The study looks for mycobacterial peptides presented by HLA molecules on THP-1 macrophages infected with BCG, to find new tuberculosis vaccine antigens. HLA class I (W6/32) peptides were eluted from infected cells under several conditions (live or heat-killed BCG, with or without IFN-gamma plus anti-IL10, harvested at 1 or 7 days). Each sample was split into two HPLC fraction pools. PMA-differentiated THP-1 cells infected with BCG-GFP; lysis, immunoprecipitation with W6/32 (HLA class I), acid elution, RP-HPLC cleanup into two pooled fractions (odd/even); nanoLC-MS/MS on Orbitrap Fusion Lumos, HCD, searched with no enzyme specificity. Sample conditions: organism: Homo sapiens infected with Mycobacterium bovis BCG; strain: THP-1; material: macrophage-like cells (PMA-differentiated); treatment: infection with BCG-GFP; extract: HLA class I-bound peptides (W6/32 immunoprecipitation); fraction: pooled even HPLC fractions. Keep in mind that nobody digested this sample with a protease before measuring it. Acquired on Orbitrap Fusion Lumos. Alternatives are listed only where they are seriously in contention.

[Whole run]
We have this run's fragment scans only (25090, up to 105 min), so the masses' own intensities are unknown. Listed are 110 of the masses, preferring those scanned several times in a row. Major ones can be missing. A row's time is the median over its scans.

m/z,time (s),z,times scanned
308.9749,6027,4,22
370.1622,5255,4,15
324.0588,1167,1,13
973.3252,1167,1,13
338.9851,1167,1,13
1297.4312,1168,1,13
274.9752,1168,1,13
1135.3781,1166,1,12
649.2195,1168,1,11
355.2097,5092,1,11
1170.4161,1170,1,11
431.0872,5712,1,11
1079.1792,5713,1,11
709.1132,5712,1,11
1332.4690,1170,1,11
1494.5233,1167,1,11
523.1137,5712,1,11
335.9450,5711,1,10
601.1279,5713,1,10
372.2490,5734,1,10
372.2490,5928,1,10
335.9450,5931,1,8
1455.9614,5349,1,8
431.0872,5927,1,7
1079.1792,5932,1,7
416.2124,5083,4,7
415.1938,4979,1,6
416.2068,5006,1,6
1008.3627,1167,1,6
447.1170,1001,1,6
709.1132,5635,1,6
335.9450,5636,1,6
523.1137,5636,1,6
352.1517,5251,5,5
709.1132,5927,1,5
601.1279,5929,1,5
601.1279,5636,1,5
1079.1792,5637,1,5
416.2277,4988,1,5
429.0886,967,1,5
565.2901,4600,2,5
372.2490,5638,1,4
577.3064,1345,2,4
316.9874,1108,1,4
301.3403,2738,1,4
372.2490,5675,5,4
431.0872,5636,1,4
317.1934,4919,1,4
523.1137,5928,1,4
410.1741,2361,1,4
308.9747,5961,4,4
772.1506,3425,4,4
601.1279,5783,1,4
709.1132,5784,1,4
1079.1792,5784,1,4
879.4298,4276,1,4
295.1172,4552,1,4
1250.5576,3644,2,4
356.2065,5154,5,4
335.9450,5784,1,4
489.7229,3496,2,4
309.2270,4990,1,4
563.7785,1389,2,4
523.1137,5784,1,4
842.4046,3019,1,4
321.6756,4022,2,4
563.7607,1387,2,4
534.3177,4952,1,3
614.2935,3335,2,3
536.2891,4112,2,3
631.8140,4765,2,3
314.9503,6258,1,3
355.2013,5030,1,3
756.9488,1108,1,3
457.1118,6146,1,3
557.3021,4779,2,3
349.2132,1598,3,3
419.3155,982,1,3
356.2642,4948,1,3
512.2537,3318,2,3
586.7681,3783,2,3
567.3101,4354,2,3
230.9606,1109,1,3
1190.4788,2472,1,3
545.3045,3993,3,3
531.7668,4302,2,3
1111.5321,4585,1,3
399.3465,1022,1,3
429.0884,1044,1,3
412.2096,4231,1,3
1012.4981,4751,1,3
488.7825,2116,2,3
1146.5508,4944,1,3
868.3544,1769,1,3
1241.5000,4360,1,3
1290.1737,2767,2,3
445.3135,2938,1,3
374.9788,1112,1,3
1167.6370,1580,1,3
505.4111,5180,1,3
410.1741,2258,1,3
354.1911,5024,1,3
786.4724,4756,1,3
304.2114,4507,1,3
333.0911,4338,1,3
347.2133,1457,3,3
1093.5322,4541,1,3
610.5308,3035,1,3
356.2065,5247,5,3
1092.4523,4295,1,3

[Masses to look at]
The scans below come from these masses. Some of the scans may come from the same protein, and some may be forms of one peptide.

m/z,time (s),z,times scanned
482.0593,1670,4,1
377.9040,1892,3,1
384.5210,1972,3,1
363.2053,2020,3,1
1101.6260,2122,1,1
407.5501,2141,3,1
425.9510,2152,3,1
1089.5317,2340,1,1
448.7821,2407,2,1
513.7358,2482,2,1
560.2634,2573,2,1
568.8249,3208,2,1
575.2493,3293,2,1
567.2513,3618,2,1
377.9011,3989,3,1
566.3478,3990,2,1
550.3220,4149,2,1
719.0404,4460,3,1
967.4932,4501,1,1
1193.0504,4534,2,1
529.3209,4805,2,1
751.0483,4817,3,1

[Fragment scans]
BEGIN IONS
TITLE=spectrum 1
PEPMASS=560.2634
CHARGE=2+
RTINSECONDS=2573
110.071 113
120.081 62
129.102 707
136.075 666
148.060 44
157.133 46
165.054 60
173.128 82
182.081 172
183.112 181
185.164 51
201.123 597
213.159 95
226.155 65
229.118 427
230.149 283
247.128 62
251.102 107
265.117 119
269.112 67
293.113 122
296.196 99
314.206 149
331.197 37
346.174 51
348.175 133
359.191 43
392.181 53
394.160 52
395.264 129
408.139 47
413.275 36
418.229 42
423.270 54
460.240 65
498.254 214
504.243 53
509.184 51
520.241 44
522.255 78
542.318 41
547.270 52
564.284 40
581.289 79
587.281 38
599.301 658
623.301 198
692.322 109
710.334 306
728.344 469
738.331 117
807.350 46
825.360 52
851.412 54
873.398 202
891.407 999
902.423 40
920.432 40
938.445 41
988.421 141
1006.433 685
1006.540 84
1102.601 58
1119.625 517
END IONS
Peaks accounted for: 136.08 -> imm. Y; 182.08 -> y1; 201.12 -> a2; 229.12 -> b2; 230.15 -> int TK; 251.10 -> y2-H2O; 265.12 -> int YE-CO; 269.11 -> y2; 293.11 -> int YE; 331.20 -> int TKT; 359.19 -> int ETK; 392.18 -> b3; 394.16 -> int YET; 408.14 -> int DYE; 418.23 -> int TKTS; 460.24 -> int ETKT; 498.25 -> y4; 509.18 -> int DYET; 522.26 -> int YETK; 581.29 -> y5-H2O; 599.30 -> y5; 710.33 -> y6-H2O; 728.34 -> y6; 851.41 -> b7; 873.40 -> y7-H2O; 891.41 -> y7; 920.43 -> b8-H2O; 938.45 -> b8; 988.42 -> y8-H2O; 1006.43 -> y8
Top hit: LDYETKTSY
P(correct): 99%
Protein: Cadherin-23 (CDH23, Q9H251, Homo sapiens)

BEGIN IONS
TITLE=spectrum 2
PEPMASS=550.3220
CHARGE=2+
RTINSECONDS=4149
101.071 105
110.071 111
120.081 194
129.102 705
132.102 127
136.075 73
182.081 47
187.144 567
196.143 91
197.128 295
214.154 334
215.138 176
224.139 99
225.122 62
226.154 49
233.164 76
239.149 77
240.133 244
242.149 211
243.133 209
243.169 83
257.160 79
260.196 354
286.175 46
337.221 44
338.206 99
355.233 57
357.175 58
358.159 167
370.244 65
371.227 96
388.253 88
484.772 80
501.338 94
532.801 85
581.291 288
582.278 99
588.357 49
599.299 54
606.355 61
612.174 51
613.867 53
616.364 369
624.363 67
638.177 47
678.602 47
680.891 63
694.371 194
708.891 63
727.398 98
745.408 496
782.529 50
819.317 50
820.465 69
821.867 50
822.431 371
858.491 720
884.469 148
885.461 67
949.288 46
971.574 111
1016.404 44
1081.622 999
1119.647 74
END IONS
Peaks accounted for: 101.07 -> a1; 132.10 -> y1; 214.15 -> a2; 215.14 -> int LE-CO; 224.14 -> b2-H2O; 225.12 -> b2-NH3; 242.15 -> b2; 243.13 -> int LE; 243.17 -> y2-NH3; 257.16 -> int QK; 260.20 -> y2; 337.22 -> b3-H2O; 338.21 -> b3-NH3; 355.23 -> b3; 357.18 -> int DIQ; 358.16 -> int LED; 370.24 -> y3-H2O; 371.23 -> y3-NH3; 388.25 -> y3; 484.77 -> b8²⁺; 501.34 -> y4; 581.29 -> b5-H2O; 582.28 -> b5-NH3; 599.30 -> b5; 616.36 -> y5; 694.37 -> b6-H2O; 727.40 -> y6-H2O; 745.41 -> y6; 822.43 -> b7-H2O; 858.49 -> y7; 971.57 -> y8
Top hit: QLLEDIQKL
P(correct): 99%
Protein: Cytohesin-4 (CYTH4, Q9UIA0, Homo sapiens)

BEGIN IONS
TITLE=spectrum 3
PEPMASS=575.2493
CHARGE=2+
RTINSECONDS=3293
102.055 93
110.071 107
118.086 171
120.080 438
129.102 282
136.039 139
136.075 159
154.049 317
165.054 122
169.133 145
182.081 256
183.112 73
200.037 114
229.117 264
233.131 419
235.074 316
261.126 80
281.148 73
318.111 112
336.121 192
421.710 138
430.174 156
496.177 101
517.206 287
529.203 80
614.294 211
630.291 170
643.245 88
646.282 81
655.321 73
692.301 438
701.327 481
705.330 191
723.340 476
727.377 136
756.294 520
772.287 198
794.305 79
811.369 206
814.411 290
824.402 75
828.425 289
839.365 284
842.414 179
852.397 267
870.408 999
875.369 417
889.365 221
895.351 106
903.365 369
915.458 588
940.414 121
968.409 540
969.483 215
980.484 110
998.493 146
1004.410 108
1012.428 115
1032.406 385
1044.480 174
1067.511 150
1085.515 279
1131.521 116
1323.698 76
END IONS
Peaks accounted for: 102.06 -> imm. E; 110.07 -> imm. H; 118.09 -> y1; 120.08 -> imm. F; 229.12 -> y2-H2O; 233.13 -> a2; 261.13 -> b2; 496.18 -> int NEHD; 529.20 -> int EHDF; 646.28 -> y5; 692.30 -> b6-CH4SO; 756.29 -> b6; 839.37 -> b7-CH4SO; 875.37 -> a7; 889.37 -> y7; 903.37 -> b7; 968.41 -> b8-CH4SO; 1004.41 -> a8; 1032.41 -> b8
Top hit: M[Oxidation]LNEHDFEV
P(correct): 99%
Protein: Breast cancer type 1 susceptibility protein (BRCA1, P38398, Homo sapiens)

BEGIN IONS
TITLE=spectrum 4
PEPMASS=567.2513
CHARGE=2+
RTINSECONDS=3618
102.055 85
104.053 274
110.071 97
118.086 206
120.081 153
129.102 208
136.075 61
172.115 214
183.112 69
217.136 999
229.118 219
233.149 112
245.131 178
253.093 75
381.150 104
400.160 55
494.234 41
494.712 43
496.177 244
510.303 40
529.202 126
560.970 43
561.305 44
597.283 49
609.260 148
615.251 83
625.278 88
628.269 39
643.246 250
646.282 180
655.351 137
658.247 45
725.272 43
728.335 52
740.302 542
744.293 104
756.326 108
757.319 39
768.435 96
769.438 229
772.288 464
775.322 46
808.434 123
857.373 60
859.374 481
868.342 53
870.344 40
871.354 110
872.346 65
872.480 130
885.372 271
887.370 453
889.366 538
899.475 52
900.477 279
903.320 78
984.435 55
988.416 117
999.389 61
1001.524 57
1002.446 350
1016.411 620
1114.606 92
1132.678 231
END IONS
Relative to scan 3, this peptide measures about 16.00 Da lighter. Recurring here: that scan's y1, y5 and y7. Moved by the same mass: that scan's b2 to 245.13, b6 to 740.30, b7 to 887.37, b8 to 1016.41.
Peaks accounted for: 102.06 -> imm. E; 104.05 -> imm. M; 110.07 -> imm. H; 118.09 -> y1; 120.08 -> imm. F; 217.14 -> a2; 229.12 -> y2-H2O; 245.13 -> b2; 253.09 -> int HD; 381.15 -> int NEH; 400.16 -> int HDF; 494.23 -> int LNEH; 496.18 -> int NEHD; 529.20 -> int EHDF; 597.28 -> a5; 625.28 -> b5; 628.27 -> y5-H2O; 646.28 -> y5; 740.30 -> b6; 757.32 -> y6-H2O; 775.32 -> y6; 859.37 -> a7; 870.34 -> b7-NH3; 871.35 -> y7-H2O; 872.35 -> y7-NH3; 887.37 -> b7; 889.37 -> y7; 984.44 -> y8-H2O; 988.42 -> a8; 999.39 -> b8-NH3; 1002.45 -> y8; 1016.41 -> b8
Top hit: MLNEHDFEV
P(correct): 99%
Protein: Breast cancer type 1 susceptibility protein (BRCA1, P38398, Homo sapiens)

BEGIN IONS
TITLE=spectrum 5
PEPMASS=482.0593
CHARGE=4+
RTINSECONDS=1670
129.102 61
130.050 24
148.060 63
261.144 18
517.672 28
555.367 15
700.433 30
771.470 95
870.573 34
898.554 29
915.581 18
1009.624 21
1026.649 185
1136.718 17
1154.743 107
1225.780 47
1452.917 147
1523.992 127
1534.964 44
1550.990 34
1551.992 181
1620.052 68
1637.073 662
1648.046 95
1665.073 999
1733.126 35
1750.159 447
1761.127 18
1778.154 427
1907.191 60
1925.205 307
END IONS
Peaks accounted for: 130.05 -> y1-H2O; 148.06 -> y1; 261.14 -> y2; 700.43 -> y6; 771.47 -> y7; 898.55 -> b8; 1009.62 -> b9-NH3; 1026.65 -> b9; 1154.74 -> b10; 1225.78 -> b11; 1452.92 -> b13; 1523.99 -> a14; 1534.96 -> b14-NH3; 1551.99 -> b14; 1637.07 -> a15; 1648.05 -> b15-NH3; 1665.07 -> b15; 1750.16 -> a16; 1761.13 -> b16-NH3; 1778.15 -> b16; 1925.21 -> parent
Top hit: GRVRTKTVKKAARVIIE
P(correct): 99%
Protein: Small ribosomal subunit protein eS17 (RPS17, P08708, Homo sapiens)

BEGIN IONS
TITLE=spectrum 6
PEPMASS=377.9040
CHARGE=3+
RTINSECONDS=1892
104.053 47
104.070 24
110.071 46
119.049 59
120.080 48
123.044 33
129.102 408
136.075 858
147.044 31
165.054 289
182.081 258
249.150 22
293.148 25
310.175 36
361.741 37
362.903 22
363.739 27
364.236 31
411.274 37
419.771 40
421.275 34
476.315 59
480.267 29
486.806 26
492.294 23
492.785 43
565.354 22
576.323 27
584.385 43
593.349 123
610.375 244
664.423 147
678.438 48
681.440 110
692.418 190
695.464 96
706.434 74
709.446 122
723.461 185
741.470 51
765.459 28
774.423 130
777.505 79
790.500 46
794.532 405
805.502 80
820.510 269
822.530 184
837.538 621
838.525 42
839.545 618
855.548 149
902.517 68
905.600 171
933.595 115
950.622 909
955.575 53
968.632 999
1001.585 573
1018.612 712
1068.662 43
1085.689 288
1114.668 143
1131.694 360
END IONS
Peaks accounted for: 136.08 -> imm. Y; 182.08 -> y1; 293.15 -> y2-NH3; 310.18 -> y2; 593.35 -> b5-NH3; 610.38 -> b5; 695.46 -> a6; 706.43 -> b6-NH3; 709.45 -> int PRSRLV; 723.46 -> b6; 765.46 -> y6; 794.53 -> a7; 805.50 -> b7-NH3; 822.53 -> b7; 933.60 -> b8-NH3; 950.62 -> b8; 1001.59 -> y8-NH3; 1018.61 -> y8; 1131.69 -> parent
Top hit: IPRSRLVKY
P(correct): 99%
Protein: Rho guanine nucleotide exchange factor 3 (ARHGEF3, Q9NR81, Homo sapiens) (or a close relative)

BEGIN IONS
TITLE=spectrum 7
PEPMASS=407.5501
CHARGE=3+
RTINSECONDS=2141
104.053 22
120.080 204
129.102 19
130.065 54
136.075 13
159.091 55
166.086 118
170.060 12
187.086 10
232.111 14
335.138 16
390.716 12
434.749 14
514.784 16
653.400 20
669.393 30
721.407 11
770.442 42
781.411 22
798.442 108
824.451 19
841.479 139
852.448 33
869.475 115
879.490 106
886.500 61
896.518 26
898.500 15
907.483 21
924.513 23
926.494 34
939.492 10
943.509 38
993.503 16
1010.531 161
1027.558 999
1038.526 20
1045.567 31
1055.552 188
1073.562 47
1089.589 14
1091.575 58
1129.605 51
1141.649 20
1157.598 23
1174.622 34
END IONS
Peaks accounted for: 104.05 -> imm. M; 120.08 -> imm. F; 159.09 -> imm. W; 166.09 -> y1; 390.72 -> b6-H2O²⁺; 669.39 -> b5; 770.44 -> a6; 781.41 -> b6-NH3; 798.44 -> b6; 841.48 -> a7; 852.45 -> b7-NH3; 869.48 -> b7; 1027.56 -> a8; 1038.53 -> b8-NH3; 1055.55 -> b8; 1089.59 -> y8
Top hit: MPRRKEAWF
P(correct): 99%
Protein: Beta-1-syntrophin (SNTB1, Q13884, Homo sapiens)

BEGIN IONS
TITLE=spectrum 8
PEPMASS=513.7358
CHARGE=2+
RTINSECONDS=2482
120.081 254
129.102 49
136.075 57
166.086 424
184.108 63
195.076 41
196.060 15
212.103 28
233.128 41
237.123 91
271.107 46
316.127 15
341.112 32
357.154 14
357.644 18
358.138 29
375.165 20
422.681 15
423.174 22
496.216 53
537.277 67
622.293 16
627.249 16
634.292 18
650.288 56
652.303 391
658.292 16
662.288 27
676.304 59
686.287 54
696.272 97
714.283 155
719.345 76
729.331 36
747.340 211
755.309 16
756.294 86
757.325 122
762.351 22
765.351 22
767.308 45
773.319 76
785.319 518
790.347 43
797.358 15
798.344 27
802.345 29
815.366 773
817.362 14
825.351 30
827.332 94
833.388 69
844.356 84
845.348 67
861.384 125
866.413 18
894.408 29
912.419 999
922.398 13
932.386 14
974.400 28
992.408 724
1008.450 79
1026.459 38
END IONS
Peaks accounted for: 120.08 -> imm. F; 136.08 -> imm. Y; 166.09 -> y1; 184.11 -> a2; 195.08 -> b2-NH3; 212.10 -> b2; 237.12 -> y2; 357.15 -> b3-H2O; 358.14 -> b3-NH3; 375.17 -> b3; 422.68 -> b8-NH3²⁺; 537.28 -> y5; 634.29 -> y6-H2O; 652.30 -> y6; 676.30 -> int PYDRGS; 686.29 -> b6-NH3; 762.35 -> a7; 773.32 -> b7-NH3; 790.35 -> b7; 797.36 -> y7-H2O; 798.34 -> y7-NH3; 815.37 -> y7; 833.39 -> a8; 844.36 -> b8-NH3; 861.38 -> b8; 894.41 -> y8-H2O; 912.42 -> y8; 1026.46 -> parent
Top hit: NPYDRGSAF
P(correct): 99%
Protein: ATP-dependent RNA helicase DDX1 (DDX1, Q92499, Homo sapiens)

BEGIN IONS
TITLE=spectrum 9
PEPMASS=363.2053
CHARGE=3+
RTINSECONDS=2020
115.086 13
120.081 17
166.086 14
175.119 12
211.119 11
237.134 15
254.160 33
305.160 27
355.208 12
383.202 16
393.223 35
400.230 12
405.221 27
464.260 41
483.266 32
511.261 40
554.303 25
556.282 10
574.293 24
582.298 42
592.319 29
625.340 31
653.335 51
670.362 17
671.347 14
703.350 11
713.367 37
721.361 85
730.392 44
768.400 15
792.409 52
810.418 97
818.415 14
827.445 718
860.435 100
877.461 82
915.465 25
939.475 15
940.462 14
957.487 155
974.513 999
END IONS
Peaks accounted for: 120.08 -> imm. F; 166.09 -> y1; 175.12 -> b3-H2O²⁺; 254.16 -> int PR; 305.16 -> y2-NH3; 383.20 -> int PRE; 393.22 -> y3; 464.26 -> y4; 511.26 -> int PREQ; 582.30 -> int PREQA; 592.32 -> y5; 653.34 -> int PREQAA; 703.35 -> y6-H2O; 721.36 -> y6; 860.44 -> y7-NH3; 877.46 -> y7; 957.49 -> y8-NH3; 974.51 -> y8
Top hit: LPREQAARF
P(correct): 99%
Protein: Selenide, water dikinase 1 (SEPHS1, P49903, Homo sapiens) (or a close relative)

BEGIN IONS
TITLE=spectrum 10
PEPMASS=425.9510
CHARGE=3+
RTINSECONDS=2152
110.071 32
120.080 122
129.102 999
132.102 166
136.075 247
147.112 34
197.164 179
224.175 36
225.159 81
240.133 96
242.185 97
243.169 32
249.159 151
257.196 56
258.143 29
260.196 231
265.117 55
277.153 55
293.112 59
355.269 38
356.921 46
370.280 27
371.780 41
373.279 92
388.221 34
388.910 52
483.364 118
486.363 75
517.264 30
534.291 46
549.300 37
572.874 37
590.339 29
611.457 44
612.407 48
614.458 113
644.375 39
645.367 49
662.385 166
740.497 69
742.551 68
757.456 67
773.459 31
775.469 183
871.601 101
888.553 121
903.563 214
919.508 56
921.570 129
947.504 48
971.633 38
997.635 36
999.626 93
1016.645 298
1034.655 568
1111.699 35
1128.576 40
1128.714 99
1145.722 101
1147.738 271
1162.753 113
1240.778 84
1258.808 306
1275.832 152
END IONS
Peaks accounted for: 132.10 -> y1; 136.08 -> imm. Y; 224.18 -> b2-H2O; 225.16 -> b2-NH3; 240.13 -> int EK-H2O; 242.19 -> b2; 243.17 -> y2-NH3; 249.16 -> int LY-CO; 257.20 -> int KK; 258.14 -> int EK; 260.20 -> y2; 265.12 -> int YE-CO; 277.15 -> int LY; 293.11 -> int YE; 355.27 -> y3-H2O; 370.28 -> int KKL; 371.78 -> y6²⁺; 373.28 -> y3; 388.22 -> b3-NH3; 483.36 -> int KKLL; 486.36 -> y4; 517.26 -> b4-NH3; 534.29 -> b4; 549.30 -> int YEKK; 572.87 -> b9²⁺; 614.46 -> y5; 644.38 -> b5-H2O; 662.39 -> b5; 742.55 -> y6; 773.46 -> b6-NH3; 871.60 -> y7; 903.56 -> b7; 999.63 -> b8-NH3; 1016.65 -> b8; 1034.66 -> y8; 1147.74 -> y9; 1275.83 -> parent
Top hit: KLYEKKLLKL
P(correct): 99%
Protein: Lamina-associated polypeptide 2, isoform alpha (TMPO, P42166, Homo sapiens)

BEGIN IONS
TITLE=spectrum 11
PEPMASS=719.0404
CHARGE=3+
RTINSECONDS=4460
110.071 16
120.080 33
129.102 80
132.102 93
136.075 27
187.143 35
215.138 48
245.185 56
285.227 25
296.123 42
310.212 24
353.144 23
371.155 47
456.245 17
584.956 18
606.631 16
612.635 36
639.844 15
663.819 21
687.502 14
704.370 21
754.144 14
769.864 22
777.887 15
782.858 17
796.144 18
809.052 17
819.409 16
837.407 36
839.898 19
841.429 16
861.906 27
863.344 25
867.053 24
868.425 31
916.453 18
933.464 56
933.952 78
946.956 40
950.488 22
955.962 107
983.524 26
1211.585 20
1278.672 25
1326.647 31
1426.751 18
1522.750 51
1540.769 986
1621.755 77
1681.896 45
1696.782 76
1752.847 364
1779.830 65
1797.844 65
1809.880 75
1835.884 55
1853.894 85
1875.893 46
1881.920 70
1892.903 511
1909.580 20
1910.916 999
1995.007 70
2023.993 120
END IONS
Peaks accounted for: 110.07 -> imm. H; 120.08 -> imm. F; 132.10 -> y1; 187.14 -> a2; 215.14 -> b2; 245.19 -> y2; 310.21 -> b3-H2O; 371.16 -> int PDTG; 639.84 -> b11²⁺; 704.37 -> b12-H2O²⁺; 819.41 -> b14²⁺; 837.41 -> b7; 933.46 -> b8-NH3; 946.96 -> b17-H2O²⁺; 950.49 -> b8; 955.96 -> b17²⁺; 1278.67 -> b11; 1522.75 -> b13-H2O; 1540.77 -> b13; 1752.85 -> b15; 1809.88 -> y16-H2O; 1835.88 -> b16-H2O; 1853.89 -> b16; 1892.90 -> b17-H2O; 1910.92 -> b17; 2023.99 -> b18
Top hit: LTIENEHIRATFDPDTGLL
P(correct): 99%
Protein: Lysosomal alpha-mannosidase (MAN2B1, O00754, Homo sapiens)

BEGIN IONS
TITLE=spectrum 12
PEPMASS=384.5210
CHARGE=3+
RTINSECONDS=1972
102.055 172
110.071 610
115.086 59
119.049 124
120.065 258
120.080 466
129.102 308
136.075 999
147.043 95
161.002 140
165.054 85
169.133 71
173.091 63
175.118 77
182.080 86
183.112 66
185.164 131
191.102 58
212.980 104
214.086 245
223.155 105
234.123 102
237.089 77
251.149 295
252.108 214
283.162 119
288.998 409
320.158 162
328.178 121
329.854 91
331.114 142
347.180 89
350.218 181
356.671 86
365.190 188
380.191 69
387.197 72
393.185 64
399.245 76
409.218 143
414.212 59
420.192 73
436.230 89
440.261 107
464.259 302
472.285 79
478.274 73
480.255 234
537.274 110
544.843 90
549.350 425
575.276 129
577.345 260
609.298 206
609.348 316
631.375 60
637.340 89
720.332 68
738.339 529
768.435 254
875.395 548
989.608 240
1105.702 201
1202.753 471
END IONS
Peaks accounted for: 102.06 -> imm. E; 110.07 -> imm. H; 136.08 -> imm. Y; 182.08 -> y1; 380.19 -> int LHE; 409.22 -> y3; 414.21 -> b3; 480.26 -> y4; 609.30 -> y5; 720.33 -> y6-H2O; 738.34 -> y6; 875.40 -> y7
Top hit: YLHEEAARY
P(correct): 99%
Protein: Calcineurin-binding protein cabin-1 (CABIN1, Q9Y6J0, Homo sapiens)

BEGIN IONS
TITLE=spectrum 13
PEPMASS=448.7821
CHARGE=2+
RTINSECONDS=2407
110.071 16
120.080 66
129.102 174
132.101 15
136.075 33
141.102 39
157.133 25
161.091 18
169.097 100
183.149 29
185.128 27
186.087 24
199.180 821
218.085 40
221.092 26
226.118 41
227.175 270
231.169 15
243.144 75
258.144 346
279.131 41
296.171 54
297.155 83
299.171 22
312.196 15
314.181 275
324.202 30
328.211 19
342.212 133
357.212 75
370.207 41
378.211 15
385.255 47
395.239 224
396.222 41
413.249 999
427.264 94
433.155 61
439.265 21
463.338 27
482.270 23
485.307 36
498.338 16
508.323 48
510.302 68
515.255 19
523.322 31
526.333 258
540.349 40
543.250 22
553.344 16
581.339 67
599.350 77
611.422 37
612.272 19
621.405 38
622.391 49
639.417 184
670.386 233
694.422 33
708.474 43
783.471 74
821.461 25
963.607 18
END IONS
Peaks accounted for: 161.09 -> y2; 199.18 -> a2; 227.18 -> b2; 258.14 -> y3; 299.17 -> int LAN; 314.18 -> int ANK; 342.21 -> int NKV; 357.21 -> y4; 413.25 -> int ANKV; 427.26 -> int LANK; 439.27 -> int NKVP; 485.31 -> y5; 523.32 -> b5-NH3; 540.35 -> b5; 599.35 -> y6; 611.42 -> a6; 621.41 -> b6-H2O; 622.39 -> b6-NH3; 639.42 -> b6; 670.39 -> y7; 783.47 -> y8
Top hit: LLANKVPAA
P(correct): 99%
Protein: Putative ribosomal protein uL10-like (RPLP0P6, Q8NHW5, Homo sapiens) (or a close relative)

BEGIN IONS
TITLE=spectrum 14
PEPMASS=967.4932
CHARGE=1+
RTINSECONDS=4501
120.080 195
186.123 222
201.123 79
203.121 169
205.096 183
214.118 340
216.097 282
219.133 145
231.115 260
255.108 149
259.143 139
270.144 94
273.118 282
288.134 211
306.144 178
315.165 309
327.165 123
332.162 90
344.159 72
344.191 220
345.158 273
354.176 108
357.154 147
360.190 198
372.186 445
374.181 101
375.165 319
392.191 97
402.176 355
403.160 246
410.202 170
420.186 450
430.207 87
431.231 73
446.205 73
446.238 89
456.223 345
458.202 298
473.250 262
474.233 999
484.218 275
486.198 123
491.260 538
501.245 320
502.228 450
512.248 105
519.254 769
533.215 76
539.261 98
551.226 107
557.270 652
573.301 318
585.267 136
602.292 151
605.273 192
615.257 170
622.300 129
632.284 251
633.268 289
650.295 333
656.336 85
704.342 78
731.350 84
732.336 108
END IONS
Peaks accounted for: 120.08 -> imm. F; 201.12 -> y2-H2O; 205.10 -> b2; 219.13 -> y2; 255.11 -> int GTN-H2O; 273.12 -> int GTN; 306.14 -> b3; 315.17 -> int TNV; 332.16 -> int MVT; 345.16 -> int NVM; 372.19 -> int GTNV; 392.19 -> a4; 402.18 -> b4-H2O; 403.16 -> b4-NH3; 420.19 -> b4; 431.23 -> y4-H2O; 446.21 -> int TNVM; 491.26 -> a5; 501.25 -> b5-H2O; 502.23 -> b5-NH3; 519.25 -> b5; 622.30 -> a6; 632.28 -> b6-H2O; 633.27 -> b6-NH3; 650.30 -> b6; 731.35 -> b7-H2O; 732.34 -> b7-NH3
Top hit: FGTNVMVTV
P(correct): 99%
Protein: Signal peptide peptidase (HM13, Q8TCT9, Homo sapiens)

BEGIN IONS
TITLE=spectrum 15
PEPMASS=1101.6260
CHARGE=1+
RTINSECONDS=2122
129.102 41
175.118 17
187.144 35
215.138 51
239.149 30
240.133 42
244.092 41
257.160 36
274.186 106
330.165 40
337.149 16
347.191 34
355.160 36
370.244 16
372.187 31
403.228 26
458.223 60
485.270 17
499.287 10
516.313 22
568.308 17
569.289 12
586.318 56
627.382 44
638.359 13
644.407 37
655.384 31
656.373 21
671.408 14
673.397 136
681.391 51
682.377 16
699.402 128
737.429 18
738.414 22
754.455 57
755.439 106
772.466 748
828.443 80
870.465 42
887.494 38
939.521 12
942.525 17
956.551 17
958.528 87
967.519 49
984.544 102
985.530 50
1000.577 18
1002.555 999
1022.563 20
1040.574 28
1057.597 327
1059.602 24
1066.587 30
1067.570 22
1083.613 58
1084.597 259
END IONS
Peaks accounted for: 187.14 -> a2; 215.14 -> b2; 244.09 -> int DQ; 257.16 -> int QK; 274.19 -> y2; 330.17 -> b3; 370.24 -> int QKI; 372.19 -> int DQK; 403.23 -> y3; 458.22 -> b4; 485.27 -> int LDQK; 499.29 -> y4-NH3; 516.31 -> y4; 568.31 -> b5-H2O; 569.29 -> b5-NH3; 586.32 -> b5; 627.38 -> y5-NH3; 644.41 -> y5; 671.41 -> a6; 681.39 -> b6-H2O; 682.38 -> b6-NH3; 699.40 -> b6; 754.46 -> y6-H2O; 755.44 -> y6-NH3; 772.47 -> y6; 828.44 -> b7; 870.47 -> y7-NH3; 887.49 -> y7; 956.55 -> a8; 967.52 -> b8-NH3; 984.54 -> b8; 1000.58 -> y8; 1083.61 -> parent-H2O; 1084.60 -> parent-NH3
Top hit: TLDQKIERV
P(correct): 99%
Protein: EMILIN-2 (EMILIN2, Q9BXX0, Homo sapiens)

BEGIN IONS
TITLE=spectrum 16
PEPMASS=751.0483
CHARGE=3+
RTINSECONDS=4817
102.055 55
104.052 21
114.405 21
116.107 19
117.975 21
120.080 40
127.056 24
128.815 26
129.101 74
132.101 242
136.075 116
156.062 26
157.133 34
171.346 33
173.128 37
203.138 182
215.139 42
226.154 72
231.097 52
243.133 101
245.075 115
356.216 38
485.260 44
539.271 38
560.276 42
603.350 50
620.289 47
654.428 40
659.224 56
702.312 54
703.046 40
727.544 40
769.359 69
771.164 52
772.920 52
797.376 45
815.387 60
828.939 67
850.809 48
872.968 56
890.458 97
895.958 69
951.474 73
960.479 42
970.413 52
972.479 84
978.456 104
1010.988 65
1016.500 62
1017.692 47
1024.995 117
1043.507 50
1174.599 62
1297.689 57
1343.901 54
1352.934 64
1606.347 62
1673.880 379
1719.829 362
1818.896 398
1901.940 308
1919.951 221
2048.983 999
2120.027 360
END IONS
Peaks accounted for: 102.06 -> imm. E; 104.05 -> imm. M; 132.10 -> y1; 136.08 -> imm. Y; 203.14 -> y2; 215.14 -> int TL; 226.15 -> int PK; 231.10 -> int TE; 245.08 -> b2; 539.27 -> b9²⁺; 603.35 -> int PKTLY; 702.31 -> b6; 797.38 -> b7-H2O; 815.39 -> b7; 890.46 -> y8; 951.47 -> b17-H2O²⁺; 960.48 -> b17²⁺; 978.46 -> b8; 1016.50 -> b18-NH3²⁺; 1025.00 -> b18²⁺; 1174.60 -> y11; 1719.83 -> b15; 1818.90 -> b16; 1901.94 -> b17-H2O; 1919.95 -> b17; 2048.98 -> b18; 2120.03 -> b19
Top hit: DEMPKTLYVGNLSRDVTEAL
P(correct): 99%
Protein: Cytotoxic granule associated RNA binding protein TIA1 (TIA1, P31483, Homo sapiens)

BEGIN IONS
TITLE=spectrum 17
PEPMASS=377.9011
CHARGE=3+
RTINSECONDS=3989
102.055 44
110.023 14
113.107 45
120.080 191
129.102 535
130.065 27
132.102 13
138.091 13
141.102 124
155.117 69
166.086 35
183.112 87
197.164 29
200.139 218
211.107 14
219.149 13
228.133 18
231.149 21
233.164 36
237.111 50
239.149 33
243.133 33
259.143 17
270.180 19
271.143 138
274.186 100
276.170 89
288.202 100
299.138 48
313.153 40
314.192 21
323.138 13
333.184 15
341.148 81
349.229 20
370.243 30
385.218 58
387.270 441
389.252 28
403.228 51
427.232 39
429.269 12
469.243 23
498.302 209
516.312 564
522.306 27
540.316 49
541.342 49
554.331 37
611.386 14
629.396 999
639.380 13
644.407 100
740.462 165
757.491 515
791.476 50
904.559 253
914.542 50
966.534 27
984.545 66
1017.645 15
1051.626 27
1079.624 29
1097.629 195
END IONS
Peaks accounted for: 102.06 -> imm. E; 120.08 -> imm. F; 132.10 -> y1; 200.14 -> a2; 211.11 -> b2-NH3; 228.13 -> b2; 243.13 -> int LE; 276.17 -> int FK; 288.20 -> y2; 370.24 -> y3-NH3; 385.22 -> int EVR; 387.27 -> y3; 389.25 -> int LFK; 498.30 -> y4-H2O; 516.31 -> y4; 611.39 -> y5-H2O; 629.40 -> y5; 740.46 -> y6-NH3; 757.49 -> y6; 904.56 -> y7; 1017.65 -> y8
Top hit: NLFKLEVRL
P(correct): 99%
Protein: Beta-glucuronidase (GUSB, P08236, Homo sapiens)

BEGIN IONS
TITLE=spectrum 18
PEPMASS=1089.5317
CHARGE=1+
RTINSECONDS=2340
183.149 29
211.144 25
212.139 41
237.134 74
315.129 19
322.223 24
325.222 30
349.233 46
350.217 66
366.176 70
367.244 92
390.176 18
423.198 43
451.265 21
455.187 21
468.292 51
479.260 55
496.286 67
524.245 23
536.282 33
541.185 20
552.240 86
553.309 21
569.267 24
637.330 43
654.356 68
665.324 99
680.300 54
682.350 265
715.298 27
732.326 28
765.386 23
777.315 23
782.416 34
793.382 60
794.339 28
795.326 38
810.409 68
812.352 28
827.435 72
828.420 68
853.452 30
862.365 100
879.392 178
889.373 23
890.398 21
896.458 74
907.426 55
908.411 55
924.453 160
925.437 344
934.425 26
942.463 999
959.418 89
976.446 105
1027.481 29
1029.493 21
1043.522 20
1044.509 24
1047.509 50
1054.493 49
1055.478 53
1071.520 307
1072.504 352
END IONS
Peaks accounted for: 183.15 -> a2; 211.14 -> b2; 315.13 -> int GEQ; 367.24 -> b3; 390.18 -> y3-H2O; 468.29 -> a4; 479.26 -> b4-NH3; 496.29 -> b4; 536.28 -> b5-NH3; 553.31 -> b5; 569.27 -> int PREGE; 654.36 -> a6; 665.32 -> b6-NH3; 682.35 -> b6; 782.42 -> a7; 793.38 -> b7-NH3; 810.41 -> b7; 862.37 -> y7-NH3; 879.39 -> y7; 896.46 -> a8; 907.43 -> b8-NH3; 924.45 -> b8; 959.42 -> y8-NH3; 976.45 -> y8; 1071.52 -> parent-H2O; 1072.50 -> parent-NH3
Top hit: LPREGEQNF
P(correct): 99%
Protein: Nck-associated protein 1-like (NCKAP1L, P55160, Homo sapiens)

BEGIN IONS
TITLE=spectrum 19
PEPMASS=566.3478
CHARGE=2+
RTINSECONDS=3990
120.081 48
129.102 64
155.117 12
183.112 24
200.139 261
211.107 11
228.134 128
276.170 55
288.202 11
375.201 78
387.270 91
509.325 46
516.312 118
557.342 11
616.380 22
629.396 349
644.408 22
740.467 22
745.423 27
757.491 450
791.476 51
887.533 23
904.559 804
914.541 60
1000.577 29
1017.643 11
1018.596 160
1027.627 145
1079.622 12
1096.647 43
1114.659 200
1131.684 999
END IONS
The same neutral mass as scan 17, at another charge and at about the same time. The peaks in common include scan 17's b2, y2, y3, y4, y5, y6, y7 and y8.
Peaks accounted for: 120.08 -> imm. F; 200.14 -> a2; 211.11 -> b2-NH3; 228.13 -> b2; 276.17 -> int FK; 288.20 -> y2; 375.20 -> b3; 387.27 -> y3; 509.33 -> y8²⁺; 516.31 -> y4; 557.34 -> parent-H2O²⁺; 616.38 -> b5; 629.40 -> y5; 740.47 -> y6-NH3; 745.42 -> b6; 757.49 -> y6; 887.53 -> y7-NH3; 904.56 -> y7; 1017.64 -> y8; 1131.68 -> parent
Top hit: NLFKLEVRL
P(correct): 99%
Protein: Beta-glucuronidase (GUSB, P08236, Homo sapiens)

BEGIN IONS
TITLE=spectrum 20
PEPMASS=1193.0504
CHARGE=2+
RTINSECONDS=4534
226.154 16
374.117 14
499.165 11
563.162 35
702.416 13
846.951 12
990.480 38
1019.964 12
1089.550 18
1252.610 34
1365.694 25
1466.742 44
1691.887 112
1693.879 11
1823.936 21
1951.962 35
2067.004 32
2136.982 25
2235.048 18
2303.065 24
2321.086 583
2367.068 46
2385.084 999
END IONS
Peaks accounted for: 499.17 -> b4-CH4SO; 563.16 -> b4; 990.48 -> y9; 1089.55 -> y10; 1252.61 -> y11; 1365.69 -> y12; 1466.74 -> y13; 1691.89 -> y15; 1951.96 -> y17; 2067.00 -> y18; 2136.98 -> b18; 2385.08 -> parent
Top hit: [Acetyl]-M[Oxidation]EDEMPKTLYVGNLSRDVTE
P(correct): 99%
Protein: Cytotoxic granule associated RNA binding protein TIA1 (TIA1, P31483, Homo sapiens)

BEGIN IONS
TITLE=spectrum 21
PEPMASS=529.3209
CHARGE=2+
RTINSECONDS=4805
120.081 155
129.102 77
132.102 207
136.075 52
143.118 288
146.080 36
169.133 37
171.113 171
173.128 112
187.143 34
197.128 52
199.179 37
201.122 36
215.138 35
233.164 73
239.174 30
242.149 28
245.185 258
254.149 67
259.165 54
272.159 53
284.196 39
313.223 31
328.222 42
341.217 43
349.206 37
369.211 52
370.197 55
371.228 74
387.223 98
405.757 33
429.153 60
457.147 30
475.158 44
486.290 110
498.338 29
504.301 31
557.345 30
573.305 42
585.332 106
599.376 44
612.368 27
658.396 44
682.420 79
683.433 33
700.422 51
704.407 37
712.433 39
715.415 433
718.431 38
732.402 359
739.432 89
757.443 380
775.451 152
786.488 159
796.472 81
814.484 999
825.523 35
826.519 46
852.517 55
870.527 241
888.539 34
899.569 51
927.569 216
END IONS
Peaks accounted for: -
Top hit: none found

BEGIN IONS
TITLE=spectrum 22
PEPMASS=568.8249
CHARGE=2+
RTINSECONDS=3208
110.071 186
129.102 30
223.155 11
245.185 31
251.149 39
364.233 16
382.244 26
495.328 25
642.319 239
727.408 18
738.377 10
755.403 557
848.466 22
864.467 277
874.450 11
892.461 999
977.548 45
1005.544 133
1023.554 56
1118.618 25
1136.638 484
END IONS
Peaks accounted for: 110.07 -> imm. H; 223.16 -> int LH-CO; 245.19 -> y2; 251.15 -> int LH; 364.23 -> y3-H2O; 382.24 -> y3; 495.33 -> y4; 642.32 -> b6; 727.41 -> a7; 738.38 -> b7-NH3; 755.40 -> b7; 864.47 -> a8; 874.45 -> b8-H2O; 892.46 -> b8; 977.55 -> a9; 1005.54 -> b9; 1023.55 -> y9; 1136.64 -> parent
Top hit: LGRAEDLHLL
P(correct): 80%
Other candidates: RLQEDLHIL 10%

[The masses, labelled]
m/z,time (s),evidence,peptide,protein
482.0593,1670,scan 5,GRVRTKTVKKAARVIIE,RPS17
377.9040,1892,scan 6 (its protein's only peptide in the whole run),IPRSRLVKY,ARHGEF3 (or a close relative) (rests on one peptide)
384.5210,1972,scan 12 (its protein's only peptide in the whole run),YLHEEAARY,CABIN1 (rests on one peptide)
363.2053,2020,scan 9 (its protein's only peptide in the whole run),LPREQAARF,SEPHS1 (or a close relative) (rests on one peptide)
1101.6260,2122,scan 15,TLDQKIERV,EMILIN2
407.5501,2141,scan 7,MPRRKEAWF,SNTB1
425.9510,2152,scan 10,KLYEKKLLKL,TMPO
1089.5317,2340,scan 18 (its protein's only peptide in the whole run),LPREGEQNF,NCKAP1L (rests on one peptide)
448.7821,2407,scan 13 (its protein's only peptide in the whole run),LLANKVPAA,RPLP0P6 (or a close relative) (rests on one peptide)
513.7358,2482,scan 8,NPYDRGSAF,DDX1
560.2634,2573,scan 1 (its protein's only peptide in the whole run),LDYETKTSY,CDH23 (rests on one peptide)
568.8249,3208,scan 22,LGRAEDLHLL (uncertain),-
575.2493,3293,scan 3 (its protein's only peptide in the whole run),M[Oxidation]LNEHDFEV,BRCA1 (rests on one peptide)
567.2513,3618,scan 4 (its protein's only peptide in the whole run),MLNEHDFEV,BRCA1 (rests on one peptide)
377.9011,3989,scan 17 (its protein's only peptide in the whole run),NLFKLEVRL,GUSB (rests on one peptide)
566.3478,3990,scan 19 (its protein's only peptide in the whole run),NLFKLEVRL,GUSB (rests on one peptide)
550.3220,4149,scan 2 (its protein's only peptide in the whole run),QLLEDIQKL,CYTH4 (rests on one peptide)
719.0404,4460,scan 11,LTIENEHIRATFDPDTGLL,MAN2B1
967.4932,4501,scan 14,FGTNVMVTV,HM13
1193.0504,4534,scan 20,[Acetyl]-M[Oxidation]EDEMPKTLYVGNLSRDVTE,TIA1
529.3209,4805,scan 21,unlabelled,-
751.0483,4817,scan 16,DEMPKTLYVGNLSRDVTEAL,TIA1

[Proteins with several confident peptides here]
- Scans 16 and 20: 2 peptides of Cytotoxic granule associated RNA binding protein TIA1 (TIA1, P31483, Homo sapiens). These scans cover residues 1-22 of its 386 residues.